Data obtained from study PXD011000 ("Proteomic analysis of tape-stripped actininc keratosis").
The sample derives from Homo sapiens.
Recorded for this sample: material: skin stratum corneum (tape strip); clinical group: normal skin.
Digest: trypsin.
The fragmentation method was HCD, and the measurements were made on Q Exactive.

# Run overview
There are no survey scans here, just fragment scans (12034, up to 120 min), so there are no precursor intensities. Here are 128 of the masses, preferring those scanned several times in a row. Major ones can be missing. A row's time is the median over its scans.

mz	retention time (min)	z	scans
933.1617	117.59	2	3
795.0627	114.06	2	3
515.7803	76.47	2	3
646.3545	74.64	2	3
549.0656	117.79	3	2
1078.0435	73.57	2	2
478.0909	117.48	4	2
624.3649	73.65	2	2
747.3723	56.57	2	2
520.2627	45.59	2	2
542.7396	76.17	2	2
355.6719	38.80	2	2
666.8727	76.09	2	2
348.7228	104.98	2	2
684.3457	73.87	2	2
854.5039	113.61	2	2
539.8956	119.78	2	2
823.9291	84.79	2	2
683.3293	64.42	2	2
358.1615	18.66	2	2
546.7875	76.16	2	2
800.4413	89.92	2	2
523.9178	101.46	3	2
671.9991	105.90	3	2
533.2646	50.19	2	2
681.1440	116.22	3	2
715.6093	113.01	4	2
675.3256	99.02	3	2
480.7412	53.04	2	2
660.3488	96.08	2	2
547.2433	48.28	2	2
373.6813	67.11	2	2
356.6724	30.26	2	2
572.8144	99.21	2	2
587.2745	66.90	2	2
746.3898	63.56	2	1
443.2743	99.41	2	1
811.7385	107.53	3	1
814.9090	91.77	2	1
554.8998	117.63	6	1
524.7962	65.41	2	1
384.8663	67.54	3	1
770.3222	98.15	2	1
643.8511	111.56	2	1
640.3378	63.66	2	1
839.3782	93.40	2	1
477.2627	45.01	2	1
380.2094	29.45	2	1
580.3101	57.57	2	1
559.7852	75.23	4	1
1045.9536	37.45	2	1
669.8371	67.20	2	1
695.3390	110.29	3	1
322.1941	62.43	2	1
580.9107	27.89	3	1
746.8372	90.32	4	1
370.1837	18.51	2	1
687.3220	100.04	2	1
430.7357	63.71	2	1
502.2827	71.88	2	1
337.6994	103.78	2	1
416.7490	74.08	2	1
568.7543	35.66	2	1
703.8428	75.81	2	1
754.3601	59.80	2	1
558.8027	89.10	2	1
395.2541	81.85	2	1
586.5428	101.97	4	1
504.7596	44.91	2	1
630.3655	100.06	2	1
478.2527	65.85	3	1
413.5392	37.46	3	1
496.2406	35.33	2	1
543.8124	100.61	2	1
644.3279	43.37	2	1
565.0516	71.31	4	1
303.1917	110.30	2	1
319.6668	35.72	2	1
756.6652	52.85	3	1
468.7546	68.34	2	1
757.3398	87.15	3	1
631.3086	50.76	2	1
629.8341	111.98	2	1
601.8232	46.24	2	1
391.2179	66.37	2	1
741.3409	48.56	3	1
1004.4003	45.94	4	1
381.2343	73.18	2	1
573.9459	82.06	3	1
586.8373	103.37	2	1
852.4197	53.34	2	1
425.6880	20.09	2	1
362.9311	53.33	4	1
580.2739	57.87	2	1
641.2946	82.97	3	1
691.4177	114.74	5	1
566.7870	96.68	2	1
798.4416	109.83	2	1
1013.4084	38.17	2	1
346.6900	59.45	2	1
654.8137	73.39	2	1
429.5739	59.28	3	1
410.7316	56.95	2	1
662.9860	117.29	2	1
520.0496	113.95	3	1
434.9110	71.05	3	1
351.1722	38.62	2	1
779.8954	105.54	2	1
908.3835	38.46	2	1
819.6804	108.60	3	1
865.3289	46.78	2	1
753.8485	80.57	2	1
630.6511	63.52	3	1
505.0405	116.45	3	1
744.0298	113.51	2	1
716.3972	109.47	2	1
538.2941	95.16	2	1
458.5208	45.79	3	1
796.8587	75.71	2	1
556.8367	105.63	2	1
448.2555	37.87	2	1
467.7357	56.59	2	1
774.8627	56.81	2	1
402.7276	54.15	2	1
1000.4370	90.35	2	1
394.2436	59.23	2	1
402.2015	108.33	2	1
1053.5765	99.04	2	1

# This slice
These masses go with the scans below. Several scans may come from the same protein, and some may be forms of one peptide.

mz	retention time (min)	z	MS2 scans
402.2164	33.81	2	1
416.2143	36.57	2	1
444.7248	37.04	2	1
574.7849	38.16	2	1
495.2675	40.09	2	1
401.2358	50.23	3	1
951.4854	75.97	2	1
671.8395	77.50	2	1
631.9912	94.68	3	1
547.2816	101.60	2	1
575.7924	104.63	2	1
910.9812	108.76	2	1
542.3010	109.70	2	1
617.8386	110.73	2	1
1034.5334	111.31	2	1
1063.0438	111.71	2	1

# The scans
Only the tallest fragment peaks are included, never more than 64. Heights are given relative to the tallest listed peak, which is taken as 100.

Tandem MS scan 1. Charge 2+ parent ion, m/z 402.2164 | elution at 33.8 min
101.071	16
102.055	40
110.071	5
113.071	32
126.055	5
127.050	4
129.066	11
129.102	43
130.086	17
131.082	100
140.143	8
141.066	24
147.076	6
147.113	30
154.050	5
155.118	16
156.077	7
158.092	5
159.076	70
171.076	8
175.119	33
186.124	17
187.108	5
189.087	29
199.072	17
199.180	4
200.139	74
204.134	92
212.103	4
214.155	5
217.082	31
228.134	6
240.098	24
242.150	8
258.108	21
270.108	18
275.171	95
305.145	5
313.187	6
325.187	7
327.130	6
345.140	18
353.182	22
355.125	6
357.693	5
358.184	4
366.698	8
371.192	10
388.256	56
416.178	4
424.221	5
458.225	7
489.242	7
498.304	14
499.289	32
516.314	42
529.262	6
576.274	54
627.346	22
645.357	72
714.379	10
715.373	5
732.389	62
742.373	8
Assignment: ASEQLAGK
Confidence in the match: 99%
Alternative assignments: nothing close
Assignments:
Imm-Q 101.07
Imm-E 102.06
AG internal 129.07
y1-H2O 129.10
y1-NH3 130.09
a2 131.08
b2-H2O 141.07
y1 147.11
b2 159.08
y2-H2O 186.12
y2-NH3 187.11
SE-CO internal 189.09
SE-H2O internal 199.07
y2 204.13
QL-CO internal 214.16
SE internal 217.08
EQ-H2O internal 240.10
QL internal 242.15
EQ internal 258.11
b3-H2O 270.11
y3 275.17
QLA internal 313.19
SEQ-H2O internal 327.13
SEQ internal 345.14
EQL-H2O internal 353.18
y7-H2O(2+) 357.69
y7-NH3(2+) 358.18
y7(2+) 366.70
EQL internal 371.19
y4 388.26
b4 416.18
SEQL internal 458.23
y5-NH3 499.29
y5 516.31
b5 529.26
y6-H2O 627.35
y6 645.36
y7-H2O 714.38
y7 732.39

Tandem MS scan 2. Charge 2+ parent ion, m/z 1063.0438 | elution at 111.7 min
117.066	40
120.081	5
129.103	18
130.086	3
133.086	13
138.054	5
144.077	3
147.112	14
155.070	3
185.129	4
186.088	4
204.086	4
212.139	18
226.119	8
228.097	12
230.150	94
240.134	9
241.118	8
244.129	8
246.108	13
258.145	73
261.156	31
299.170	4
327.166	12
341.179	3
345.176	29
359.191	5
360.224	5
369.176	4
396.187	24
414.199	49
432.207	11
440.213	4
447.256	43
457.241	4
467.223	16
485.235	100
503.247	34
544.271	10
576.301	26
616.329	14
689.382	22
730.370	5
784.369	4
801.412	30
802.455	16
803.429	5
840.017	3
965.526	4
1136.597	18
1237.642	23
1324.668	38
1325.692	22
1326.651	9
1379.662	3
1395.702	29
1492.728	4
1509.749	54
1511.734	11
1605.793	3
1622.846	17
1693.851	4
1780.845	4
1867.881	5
Assignment: [Carbamidomethyl]-SLSSAINASTGNYLLESVNK
Confidence in the match: 70%
Alternative assignments: nothing close
Assignments:
a1 117.07
y1-H2O 129.10
y1-NH3 130.09
y1 147.11
AI internal 185.13
NA internal 186.09
SSA-H2O internal 228.10
a2 230.15
b2-H2O 240.13
y2-NH3 244.13
SSA internal 246.11
b2 258.15
y2 261.16
AIN internal 299.17
b3-H2O 327.17
b3 345.18
LSSA internal 359.19
y3 360.22
b4-H2O 414.20
b4 432.21
y4 447.26
b5-H2O 485.24
b5 503.25
y5 576.30
b6 616.33
y6 689.38
b7 730.37
b8-NH3 784.37
b8 801.41
y7 802.46
y8 965.53
y10 1136.60
y11 1237.64
y12 1324.67
y13 1395.70
y14-NH3 1492.73
y14 1509.75
y15-NH3 1605.79
y15 1622.85
y16 1693.85

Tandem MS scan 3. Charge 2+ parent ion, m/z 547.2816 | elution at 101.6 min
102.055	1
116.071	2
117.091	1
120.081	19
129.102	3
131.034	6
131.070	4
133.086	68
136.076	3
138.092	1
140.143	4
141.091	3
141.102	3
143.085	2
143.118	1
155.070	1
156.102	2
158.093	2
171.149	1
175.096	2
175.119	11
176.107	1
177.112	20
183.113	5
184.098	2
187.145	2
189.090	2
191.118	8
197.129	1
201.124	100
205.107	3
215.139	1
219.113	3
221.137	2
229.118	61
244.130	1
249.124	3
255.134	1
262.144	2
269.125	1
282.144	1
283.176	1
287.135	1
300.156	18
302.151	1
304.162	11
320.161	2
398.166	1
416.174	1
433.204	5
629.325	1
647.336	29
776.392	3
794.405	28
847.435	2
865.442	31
Assignment: DLAFTLEER
Confidence in the match: 99%
Alternative assignments: nothing close
Assignments:
Imm-E 102.06
Imm-F 120.08
y1-NH3 158.09
y1 175.12
TL-CO internal 187.15
AF-CO internal 191.12
TL-H2O internal 197.13
a2 201.12
TL internal 215.14
AF internal 219.11
b2 229.12
FT internal 249.12
b3-H2O 282.14
y2-NH3 287.14
b3 300.16
AFT-H2O internal 302.15
y2 304.16
AFT internal 320.16
y3-NH3 416.17
y3 433.20
y5-H2O 629.33
y5 647.34
y6-H2O 776.39
y6 794.41
y7-H2O 847.44
y7 865.44

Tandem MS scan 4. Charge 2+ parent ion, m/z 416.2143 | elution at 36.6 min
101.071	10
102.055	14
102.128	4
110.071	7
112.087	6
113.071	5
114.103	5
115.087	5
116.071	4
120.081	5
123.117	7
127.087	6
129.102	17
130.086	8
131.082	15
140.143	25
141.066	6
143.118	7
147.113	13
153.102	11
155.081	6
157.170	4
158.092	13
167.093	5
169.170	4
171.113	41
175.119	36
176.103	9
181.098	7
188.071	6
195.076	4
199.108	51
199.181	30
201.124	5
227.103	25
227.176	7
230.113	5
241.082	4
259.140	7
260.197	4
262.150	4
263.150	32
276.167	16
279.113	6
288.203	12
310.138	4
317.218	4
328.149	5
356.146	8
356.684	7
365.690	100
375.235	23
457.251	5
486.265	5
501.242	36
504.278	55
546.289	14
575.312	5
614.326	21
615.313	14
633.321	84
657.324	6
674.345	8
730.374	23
Assignment: TPEEVTR
Confidence in the match: 99%
Alternative assignments: nothing close
Assignments:
Imm-E 102.06
Imm-R-NH3 112.09
y1-NH3 158.09
a2 171.11
y1 175.12
b2-H2O 181.10
b2 199.11
VT internal 201.12
PE internal 227.10
y2-NH3 259.14
y2 276.17
b3-H2O 310.14
b3 328.15
PEE internal 356.15
y6-H2O(2+) 356.68
y6(2+) 365.69
y3 375.24
y4-H2O 486.27
y4 504.28
y5-H2O 615.31
y5 633.32
y6 730.37

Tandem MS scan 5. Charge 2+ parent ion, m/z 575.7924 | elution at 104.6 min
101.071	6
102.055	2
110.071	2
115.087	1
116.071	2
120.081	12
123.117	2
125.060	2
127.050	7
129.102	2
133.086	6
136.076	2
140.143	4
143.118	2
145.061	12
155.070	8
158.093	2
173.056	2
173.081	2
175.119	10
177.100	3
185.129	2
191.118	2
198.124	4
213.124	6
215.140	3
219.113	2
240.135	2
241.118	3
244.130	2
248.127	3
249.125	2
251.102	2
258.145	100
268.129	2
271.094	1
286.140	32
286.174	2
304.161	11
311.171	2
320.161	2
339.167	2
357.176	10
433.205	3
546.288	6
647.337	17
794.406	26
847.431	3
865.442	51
Compared with scan 3, the neutral mass is about 57.02 Da heavier. Recurring here: that scan's y1, y2, y3, y5, y6 and y7. Moved by the same mass: that scan's b2 to 286.14, b3 to 357.18.
Assignment: [Carbamidomethyl]-DLAFTLEER
Confidence in the match: 70%
Alternative assignments: D[Carbamidomethyl]LAFTLEER, probability 15%
Assignments (top candidate):
Imm-E 102.06
Imm-F 120.08
a1 145.06
y1-NH3 158.09
b1 173.06
y1 175.12
LA internal 185.13
AF-CO internal 191.12
TL internal 215.14
AF internal 219.11
FT internal 249.13
a2 258.15
b2-H2O 268.13
b2 286.14
y2 304.16
AFT internal 320.16
b3-H2O 339.17
b3 357.18
y3 433.21
y4 546.29
y5 647.34
y6 794.41
y7 865.44

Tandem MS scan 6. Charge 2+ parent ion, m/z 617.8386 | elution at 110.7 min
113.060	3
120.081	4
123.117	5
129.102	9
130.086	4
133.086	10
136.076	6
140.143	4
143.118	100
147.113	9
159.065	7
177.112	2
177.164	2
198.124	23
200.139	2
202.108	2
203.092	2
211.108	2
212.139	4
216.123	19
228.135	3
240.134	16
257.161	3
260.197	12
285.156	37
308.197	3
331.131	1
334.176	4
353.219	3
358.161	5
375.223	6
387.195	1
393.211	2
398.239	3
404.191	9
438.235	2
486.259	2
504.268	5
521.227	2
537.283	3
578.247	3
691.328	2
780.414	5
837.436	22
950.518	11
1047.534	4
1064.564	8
Assignment: [Carbamidomethyl]-LNIGYIEDLK
Confidence in the match: 85%
Alternative assignments: nothing close
Assignments:
y1-H2O 129.10
y1-NH3 130.09
Imm-Y 136.08
a1 143.12
y1 147.11
NI-CO internal 200.14
NI internal 228.14
a2 257.16
y2 260.20
b2 285.16
IGY internal 334.18
IED internal 358.16
y3 375.22
b3 398.24
b4-NH3 438.24
y4-H2O 486.26
y4 504.27
YIED internal 521.23
y6 780.41
y7 837.44
y8 950.52
y9-NH3 1047.53
y9 1064.56

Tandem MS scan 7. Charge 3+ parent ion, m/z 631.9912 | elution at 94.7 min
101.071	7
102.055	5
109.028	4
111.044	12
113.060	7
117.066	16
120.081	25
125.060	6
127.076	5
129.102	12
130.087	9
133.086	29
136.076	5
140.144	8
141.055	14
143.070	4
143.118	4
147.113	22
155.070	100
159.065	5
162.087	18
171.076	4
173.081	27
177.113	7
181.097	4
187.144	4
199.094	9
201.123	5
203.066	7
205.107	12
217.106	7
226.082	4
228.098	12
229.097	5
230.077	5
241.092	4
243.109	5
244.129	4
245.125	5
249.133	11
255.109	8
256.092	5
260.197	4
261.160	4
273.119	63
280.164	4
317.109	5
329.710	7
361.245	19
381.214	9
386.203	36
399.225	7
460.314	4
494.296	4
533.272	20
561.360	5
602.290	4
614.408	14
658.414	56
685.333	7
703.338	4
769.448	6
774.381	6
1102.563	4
Assignment: [Carbamidomethyl]-SQIFSTASDNQPTVTIK
Confidence in the match: 75%
Alternative assignments: nothing close
Assignments:
Imm-Q 101.07
a1 117.07
Imm-F 120.08
y1-H2O 129.10
y1-NH3 130.09
y1 147.11
TV internal 201.12
SD internal 203.07
DN internal 230.08
NQ internal 243.11
a2 245.13
b2-H2O 255.11
b2-NH3 256.09
y2 260.20
IF internal 261.16
b2 273.12
SDN internal 317.11
y6(2+) 329.71
y3 361.25
b3 386.20
PTVT internal 399.23
y4 460.31
b4 533.27
y5 561.36
b5-H2O 602.29
y6 658.41
b6-H2O 703.34
y7-NH3 769.45
b7-H2O 774.38

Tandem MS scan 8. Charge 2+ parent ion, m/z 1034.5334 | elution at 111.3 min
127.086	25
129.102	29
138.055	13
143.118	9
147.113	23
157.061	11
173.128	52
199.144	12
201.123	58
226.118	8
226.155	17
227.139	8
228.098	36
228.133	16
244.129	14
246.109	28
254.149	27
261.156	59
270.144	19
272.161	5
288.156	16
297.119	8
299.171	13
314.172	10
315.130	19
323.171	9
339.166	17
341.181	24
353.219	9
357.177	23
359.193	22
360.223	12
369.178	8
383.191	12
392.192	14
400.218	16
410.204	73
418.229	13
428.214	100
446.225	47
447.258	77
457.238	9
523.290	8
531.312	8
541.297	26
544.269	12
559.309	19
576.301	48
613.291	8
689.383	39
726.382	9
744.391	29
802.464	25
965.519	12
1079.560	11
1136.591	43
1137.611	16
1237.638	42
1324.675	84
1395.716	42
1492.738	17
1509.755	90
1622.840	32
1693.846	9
Assignment: SLSSAINASTGNYLLESVNK
Confidence in the match: 99%
Alternative assignments: nothing close
Assignments:
y1-H2O 129.10
y1 147.11
a2 173.13
b2 201.12
SSA-H2O internal 228.10
IN internal 228.13
y2-NH3 244.13
SSA internal 246.11
SAI-H2O internal 254.15
y2 261.16
b3-H2O 270.14
SAI internal 272.16
b3 288.16
AIN internal 299.17
b4-H2O 357.18
LSSA internal 359.19
y3 360.22
a5 418.23
b5-H2O 428.21
b5 446.23
y4 447.26
a6 531.31
b6-H2O 541.30
b6 559.31
y5 576.30
y6 689.38
b8-H2O 726.38
b8 744.39
y7 802.46
y8 965.52
y9 1079.56
y10 1136.59
y11 1237.64
y12 1324.68
y13 1395.72
b15 1492.74
y14 1509.76
y15 1622.84
y16 1693.85

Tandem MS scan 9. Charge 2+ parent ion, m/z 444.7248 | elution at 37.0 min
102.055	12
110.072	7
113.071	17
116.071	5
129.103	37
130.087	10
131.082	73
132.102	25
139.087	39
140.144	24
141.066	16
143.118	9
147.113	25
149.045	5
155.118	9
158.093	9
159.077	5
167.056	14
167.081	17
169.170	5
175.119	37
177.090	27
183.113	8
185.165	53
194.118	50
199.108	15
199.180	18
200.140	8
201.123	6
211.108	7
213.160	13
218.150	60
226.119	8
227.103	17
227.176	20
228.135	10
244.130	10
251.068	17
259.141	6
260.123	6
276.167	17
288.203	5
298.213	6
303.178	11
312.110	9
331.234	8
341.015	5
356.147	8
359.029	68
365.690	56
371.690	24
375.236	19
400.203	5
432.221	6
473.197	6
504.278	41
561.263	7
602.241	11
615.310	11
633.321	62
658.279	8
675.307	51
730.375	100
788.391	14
Compared with scan 4, this peptide measures about 57.02 Da heavier. The peaks in common include that scan's y1, y2, y3, y4, y5, y6 and y6(2+).
Assignment: [Carbamidomethyl]-TPEEVTR
Confidence in the match: 90%
Alternative assignments: nothing close
Assignments:
Imm-E 102.06
a1 131.08
y1-NH3 158.09
b1 159.08
y1 175.12
a2 228.14
y4-NH3(2+) 244.13
y2-NH3 259.14
y2 276.17
PEE internal 356.15
y6(2+) 365.69
y3 375.24
y4 504.28
y5-H2O 615.31
y5 633.32
y6 730.38

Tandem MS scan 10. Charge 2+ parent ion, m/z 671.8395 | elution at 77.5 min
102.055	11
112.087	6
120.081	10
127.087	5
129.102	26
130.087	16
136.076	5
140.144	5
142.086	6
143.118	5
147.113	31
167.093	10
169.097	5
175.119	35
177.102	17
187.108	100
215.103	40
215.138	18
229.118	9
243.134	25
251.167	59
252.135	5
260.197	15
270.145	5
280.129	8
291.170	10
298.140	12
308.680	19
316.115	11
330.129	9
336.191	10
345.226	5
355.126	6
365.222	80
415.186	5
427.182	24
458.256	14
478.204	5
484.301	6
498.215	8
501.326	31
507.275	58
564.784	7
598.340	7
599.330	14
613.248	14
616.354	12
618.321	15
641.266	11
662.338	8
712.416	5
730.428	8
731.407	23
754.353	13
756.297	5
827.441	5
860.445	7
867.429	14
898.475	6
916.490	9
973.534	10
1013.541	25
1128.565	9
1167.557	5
Assignment: DVDPGEH[Carbamidomethyl]YILK
Confidence in the match: 65%
Alternative assignments: nothing close
Assignments:
Imm-E 102.06
y1-H2O 129.10
y1-NH3 130.09
Imm-Y 136.08
y1 147.11
a2 187.11
b2 215.10
y2 260.20
b3 330.13
b4 427.18
PGEH[Carbamidomethyl] internal 478.20
y8(2+) 507.28
y9(2+) 564.78
b6 613.25
PGEH[Carbamidomethyl]Y internal 641.27
y5 730.43
PGEH[Carbamidomethyl]YI internal 754.35
y7-H2O 898.48
y7 916.49
y8 1013.54
y9 1128.57

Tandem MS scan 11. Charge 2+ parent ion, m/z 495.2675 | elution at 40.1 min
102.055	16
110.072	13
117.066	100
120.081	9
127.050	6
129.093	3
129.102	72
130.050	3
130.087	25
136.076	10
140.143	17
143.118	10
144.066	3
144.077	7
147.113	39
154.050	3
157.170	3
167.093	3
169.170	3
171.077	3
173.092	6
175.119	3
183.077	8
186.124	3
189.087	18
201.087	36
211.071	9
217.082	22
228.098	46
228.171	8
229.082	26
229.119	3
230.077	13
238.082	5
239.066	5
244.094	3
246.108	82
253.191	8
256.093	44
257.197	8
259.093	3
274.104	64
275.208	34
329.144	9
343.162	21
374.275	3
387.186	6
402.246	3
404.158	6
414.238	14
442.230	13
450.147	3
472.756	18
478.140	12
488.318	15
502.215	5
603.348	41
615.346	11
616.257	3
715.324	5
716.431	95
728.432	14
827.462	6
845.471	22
Assignment: [Carbamidomethyl]-SEIDNVKK
Confidence in the match: 90%
Alternative assignments: nothing close
Assignments:
Imm-E 102.06
a1 117.07
y1-H2O 129.10
y1-NH3 130.09
y1 147.11
VK internal 228.17
ID internal 229.12
DN internal 230.08
a2 246.11
b2-H2O 256.09
y2-H2O 257.20
b2 274.10
y2 275.21
DNV internal 329.14
IDN internal 343.16
y3 374.28
b3 387.19
y7-H2O(2+) 414.24
IDNV internal 442.23
y4 488.32
b4 502.22
y5 603.35
b5 616.26
b6 715.32
y6 716.43
y7-H2O 827.46
y7 845.47

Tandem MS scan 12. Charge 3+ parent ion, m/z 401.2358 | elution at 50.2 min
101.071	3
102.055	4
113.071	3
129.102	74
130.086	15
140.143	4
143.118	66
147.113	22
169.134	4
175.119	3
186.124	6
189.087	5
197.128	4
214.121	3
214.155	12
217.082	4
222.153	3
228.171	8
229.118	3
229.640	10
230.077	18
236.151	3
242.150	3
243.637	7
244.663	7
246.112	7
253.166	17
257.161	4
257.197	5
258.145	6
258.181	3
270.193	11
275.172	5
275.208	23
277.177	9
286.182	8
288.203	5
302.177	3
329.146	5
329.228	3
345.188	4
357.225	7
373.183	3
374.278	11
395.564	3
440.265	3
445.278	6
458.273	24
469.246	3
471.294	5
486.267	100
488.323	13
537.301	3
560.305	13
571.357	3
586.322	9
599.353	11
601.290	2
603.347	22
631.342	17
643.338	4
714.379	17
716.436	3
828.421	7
Relative to scan 11, the neutral mass is about 212.17 Da heavier. The peaks in common include scan 11's y1, y2, y3, y4, y5 and y6. Shifted by that mass: scan 11's b2 to 486.27 (b4 here), b3 to 599.35 (b5 here), b4 to 714.38 (b6 here), b5 to 828.42 (b7 here).
Assignment: LRSEIDNVKK
Confidence in the match: 99%
Alternative assignments: nothing close
Assignments:
Imm-E 102.06
y1-H2O 129.10
y1-NH3 130.09
y1 147.11
NV-CO internal 186.12
SE-CO internal 189.09
NV internal 214.12
SE internal 217.08
VK internal 228.17
ID internal 229.12
DN internal 230.08
y4-NH3(2+) 236.15
b4(2+) 243.64
y4(2+) 244.66
b2-NH3 253.17
y2-H2O 257.20
y2-NH3 258.18
b2 270.19
y2 275.21
y5(2+) 302.18
DNV internal 329.15
a3 329.23
b3 357.23
RSE internal 373.18
y3 374.28
prec-NH3(3+) 395.56
a4 458.27
b4-NH3 469.25
y4-NH3 471.29
b4 486.27
y4 488.32
a5 571.36
y5-NH3 586.32
b5 599.35
y5 603.35
b6 714.38
y6 716.44
b7 828.42

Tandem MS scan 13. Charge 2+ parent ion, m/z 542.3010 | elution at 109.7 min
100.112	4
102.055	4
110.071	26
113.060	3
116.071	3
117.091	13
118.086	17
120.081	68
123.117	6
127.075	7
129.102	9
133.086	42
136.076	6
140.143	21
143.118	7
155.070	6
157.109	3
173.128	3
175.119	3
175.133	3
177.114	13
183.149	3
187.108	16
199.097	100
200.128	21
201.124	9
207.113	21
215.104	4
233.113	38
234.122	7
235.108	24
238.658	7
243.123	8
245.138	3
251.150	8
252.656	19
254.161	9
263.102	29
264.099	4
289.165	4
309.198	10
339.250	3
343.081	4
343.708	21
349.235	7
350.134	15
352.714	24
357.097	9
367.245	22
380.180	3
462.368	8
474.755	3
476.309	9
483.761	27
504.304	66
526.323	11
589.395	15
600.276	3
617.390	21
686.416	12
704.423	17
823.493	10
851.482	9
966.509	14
Assignment: RPIHLSFDV
Confidence in the match: 99%
Alternative assignments: nothing close
Assignments:
Imm-H 110.07
y1 118.09
Imm-F 120.08
LS-CO internal 173.13
LS internal 201.12
SF-CO internal 207.11
y2-H2O 215.10
y2 233.11
SF internal 235.11
IH internal 251.15
b4(2+) 252.66
b2 254.16
FD internal 263.10
b5(2+) 309.20
a3 339.25
b6-H2O(2+) 343.71
b3-H2O 349.24
SFD internal 350.13
b6(2+) 352.71
b3 367.25
y3 380.18
b8-H2O(2+) 474.76
a4 476.31
b8(2+) 483.76
b4 504.30
a5 589.40
b5 617.39
b6-H2O 686.42
b6 704.42
a7 823.49
b7 851.48
b8 966.51

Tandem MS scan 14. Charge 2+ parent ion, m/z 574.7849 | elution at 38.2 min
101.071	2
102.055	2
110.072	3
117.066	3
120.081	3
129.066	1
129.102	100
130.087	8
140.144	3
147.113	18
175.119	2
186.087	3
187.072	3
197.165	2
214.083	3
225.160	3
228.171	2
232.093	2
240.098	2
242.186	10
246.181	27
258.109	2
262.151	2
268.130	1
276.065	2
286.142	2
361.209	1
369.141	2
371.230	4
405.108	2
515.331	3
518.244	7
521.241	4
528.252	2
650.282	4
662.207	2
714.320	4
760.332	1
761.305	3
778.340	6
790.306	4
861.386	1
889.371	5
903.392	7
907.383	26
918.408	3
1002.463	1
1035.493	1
Assignment: LKEQEC[Carbamidomethyl]DVK
Confidence in the match: 99%
Alternative assignments: nothing close
Assignments:
Imm-Q 101.07
Imm-E 102.06
y1-H2O 129.10
y1-NH3 130.09
y1 147.11
b2-NH3 225.16
y2-H2O 228.17
EQ-H2O internal 240.10
b2 242.19
y2 246.18
EQ internal 258.11
C[Carbamidomethyl]D internal 276.07
y3 361.21
b3 371.23
EC[Carbamidomethyl]D internal 405.11
y8(2+) 518.24
y4 521.24
y5 650.28
y6-H2O 760.33
y6 778.34
y7-H2O 889.37
b7 903.39
y7 907.38
b8 1002.46

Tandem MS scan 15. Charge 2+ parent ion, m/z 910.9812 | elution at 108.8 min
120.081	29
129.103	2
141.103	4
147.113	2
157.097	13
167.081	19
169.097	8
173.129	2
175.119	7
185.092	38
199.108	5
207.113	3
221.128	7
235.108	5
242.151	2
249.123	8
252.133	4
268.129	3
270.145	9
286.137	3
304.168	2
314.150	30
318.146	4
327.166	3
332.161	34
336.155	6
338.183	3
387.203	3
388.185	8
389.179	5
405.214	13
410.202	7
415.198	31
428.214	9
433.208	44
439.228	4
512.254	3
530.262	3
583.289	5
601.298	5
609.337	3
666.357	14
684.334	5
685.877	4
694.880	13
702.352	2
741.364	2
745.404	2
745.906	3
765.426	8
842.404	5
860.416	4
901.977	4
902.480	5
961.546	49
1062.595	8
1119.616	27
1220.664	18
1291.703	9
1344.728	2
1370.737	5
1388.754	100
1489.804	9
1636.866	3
Assignment: PSFTPATGTPVVGGLTYR
Confidence in the match: 99%
Alternative assignments: nothing close
Assignments:
Imm-F 120.08
PA-CO internal 141.10
a2 157.10
b2-H2O 167.08
PA internal 169.10
y1 175.12
b2 185.09
TP internal 199.11
SF-CO internal 207.11
FT-CO internal 221.13
SF internal 235.11
FT internal 249.12
TPA-H2O internal 252.13
TPA internal 270.15
a3 304.17
b3-H2O 314.15
SFT-H2O internal 318.15
PATG internal 327.17
b3 332.16
SFT internal 336.16
y2 338.18
a4 405.21
b4-H2O 415.20
PATGT internal 428.21
b4 433.21
y3 439.23
b5-H2O 512.25
b5 530.26
b6-H2O 583.29
b6 601.30
y5 609.34
y6 666.36
b7-H2O 684.33
y14-H2O(2+) 685.88
y14(2+) 694.88
b7 702.35
b8-H2O 741.36
y15(2+) 745.40
y15(2+) iso1 745.91
y7 765.43
b9-H2O 842.40
b9 860.42
prec-H2O(2+) 901.98
prec-H2O(2+) iso1 902.48
y9 961.55
y10 1062.60
y11 1119.62
y12 1220.66
y13 1291.70
y14-H2O 1370.74
y14 1388.75
y15 1489.80
y16 1636.87

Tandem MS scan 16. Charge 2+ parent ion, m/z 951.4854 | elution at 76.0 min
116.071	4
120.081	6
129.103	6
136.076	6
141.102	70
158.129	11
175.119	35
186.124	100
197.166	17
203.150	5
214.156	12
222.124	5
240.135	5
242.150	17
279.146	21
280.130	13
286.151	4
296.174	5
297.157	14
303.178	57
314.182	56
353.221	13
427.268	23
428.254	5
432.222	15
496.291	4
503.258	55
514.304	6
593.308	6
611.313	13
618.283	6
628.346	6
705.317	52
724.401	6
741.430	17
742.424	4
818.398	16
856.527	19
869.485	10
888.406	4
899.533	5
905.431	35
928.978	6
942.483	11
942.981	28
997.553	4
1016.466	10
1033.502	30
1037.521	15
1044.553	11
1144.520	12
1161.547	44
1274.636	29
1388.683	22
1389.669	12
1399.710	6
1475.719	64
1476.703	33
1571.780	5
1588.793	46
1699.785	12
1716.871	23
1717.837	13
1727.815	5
Assignment: [Carbamidomethyl]-KQISNLQQSISDAEQR
Confidence in the match: 90%
Alternative assignments: nothing close
Assignments:
a1 158.13
y1 175.12
b1 186.12
QI-CO internal 214.16
QI internal 242.15
y2-NH3 286.15
b2-H2O 296.17
b2-NH3 297.16
y2 303.18
b2 314.18
b3 427.27
ISNL internal 428.25
y3 432.22
b4-H2O 496.29
y4 503.26
b4 514.30
b5-NH3 611.31
y5 618.28
b5 628.35
y6 705.32
b6-NH3 724.40
b6 741.43
y7 818.40
b7 869.49
y8-NH3 888.41
y8 905.43
prec-H2O(2+) 942.48
prec-NH3(2+) 942.98
b8 997.55
y9-NH3 1016.47
y9 1033.50
y10-NH3 1144.52
y10 1161.55
y11 1274.64
y12 1388.68
b12 1399.71
y13 1475.72
y14-NH3 1571.78
y14 1588.79
y15 1716.87

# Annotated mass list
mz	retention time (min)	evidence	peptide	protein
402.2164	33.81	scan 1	ASEQLAGK	ARG1
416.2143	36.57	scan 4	TPEEVTR	ARG1
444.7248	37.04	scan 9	[Carbamidomethyl]-TPEEVTR	ARG1
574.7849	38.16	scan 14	LKEQEC[Carbamidomethyl]DVK	ARG1
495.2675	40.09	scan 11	[Carbamidomethyl]-SEIDNVKK	KRT1 (or a close relative)
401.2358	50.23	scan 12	LRSEIDNVKK	KRT1 (or a close relative)
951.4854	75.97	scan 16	[Carbamidomethyl]-KQISNLQQSISDAEQR	KRT1 (or a close relative)
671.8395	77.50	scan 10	DVDPGEH[Carbamidomethyl]YILK (uncertain)	ARG1, if the peptide is right
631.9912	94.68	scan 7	[Carbamidomethyl]-SQIFSTASDNQPTVTIK (uncertain)	HSPA5, if the peptide is right
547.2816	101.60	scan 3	DLAFTLEER	ME1
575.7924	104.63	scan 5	[Carbamidomethyl]-DLAFTLEER (site uncertain)	ME1
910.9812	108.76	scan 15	PSFTPATGTPVVGGLTYR	ARG1
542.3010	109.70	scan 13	RPIHLSFDV	ARG1
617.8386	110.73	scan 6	[Carbamidomethyl]-LNIGYIEDLK	SERPINB2
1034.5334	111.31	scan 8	SLSSAINASTGNYLLESVNK	SERPINB2
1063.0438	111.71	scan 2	[Carbamidomethyl]-SLSSAINASTGNYLLESVNK (uncertain)	SERPINB2, if the peptide is right

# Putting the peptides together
- Scans 1, 4, 9, 13, 14 and 15: 5 peptides of Arginase-1 (ARG1, P05089). These scans cover residues 40-48, 76-83, 225-233, 238-255 and 285-291 of its 322 residues. Scan 10 may belong here too.
- Scans 6 and 8: 2 peptides of Plasminogen activator inhibitor 2 (SERPINB2, P05120). These scans cover residues 109-128 and 241-250 of its 415 residues. Scan 2 may belong here too.
- Scans 11, 12 and 16: 3 peptides of Keratin, type II cytoskeletal 1 (KRT1, P04264). These scans cover residues 408-432 of its 644 residues.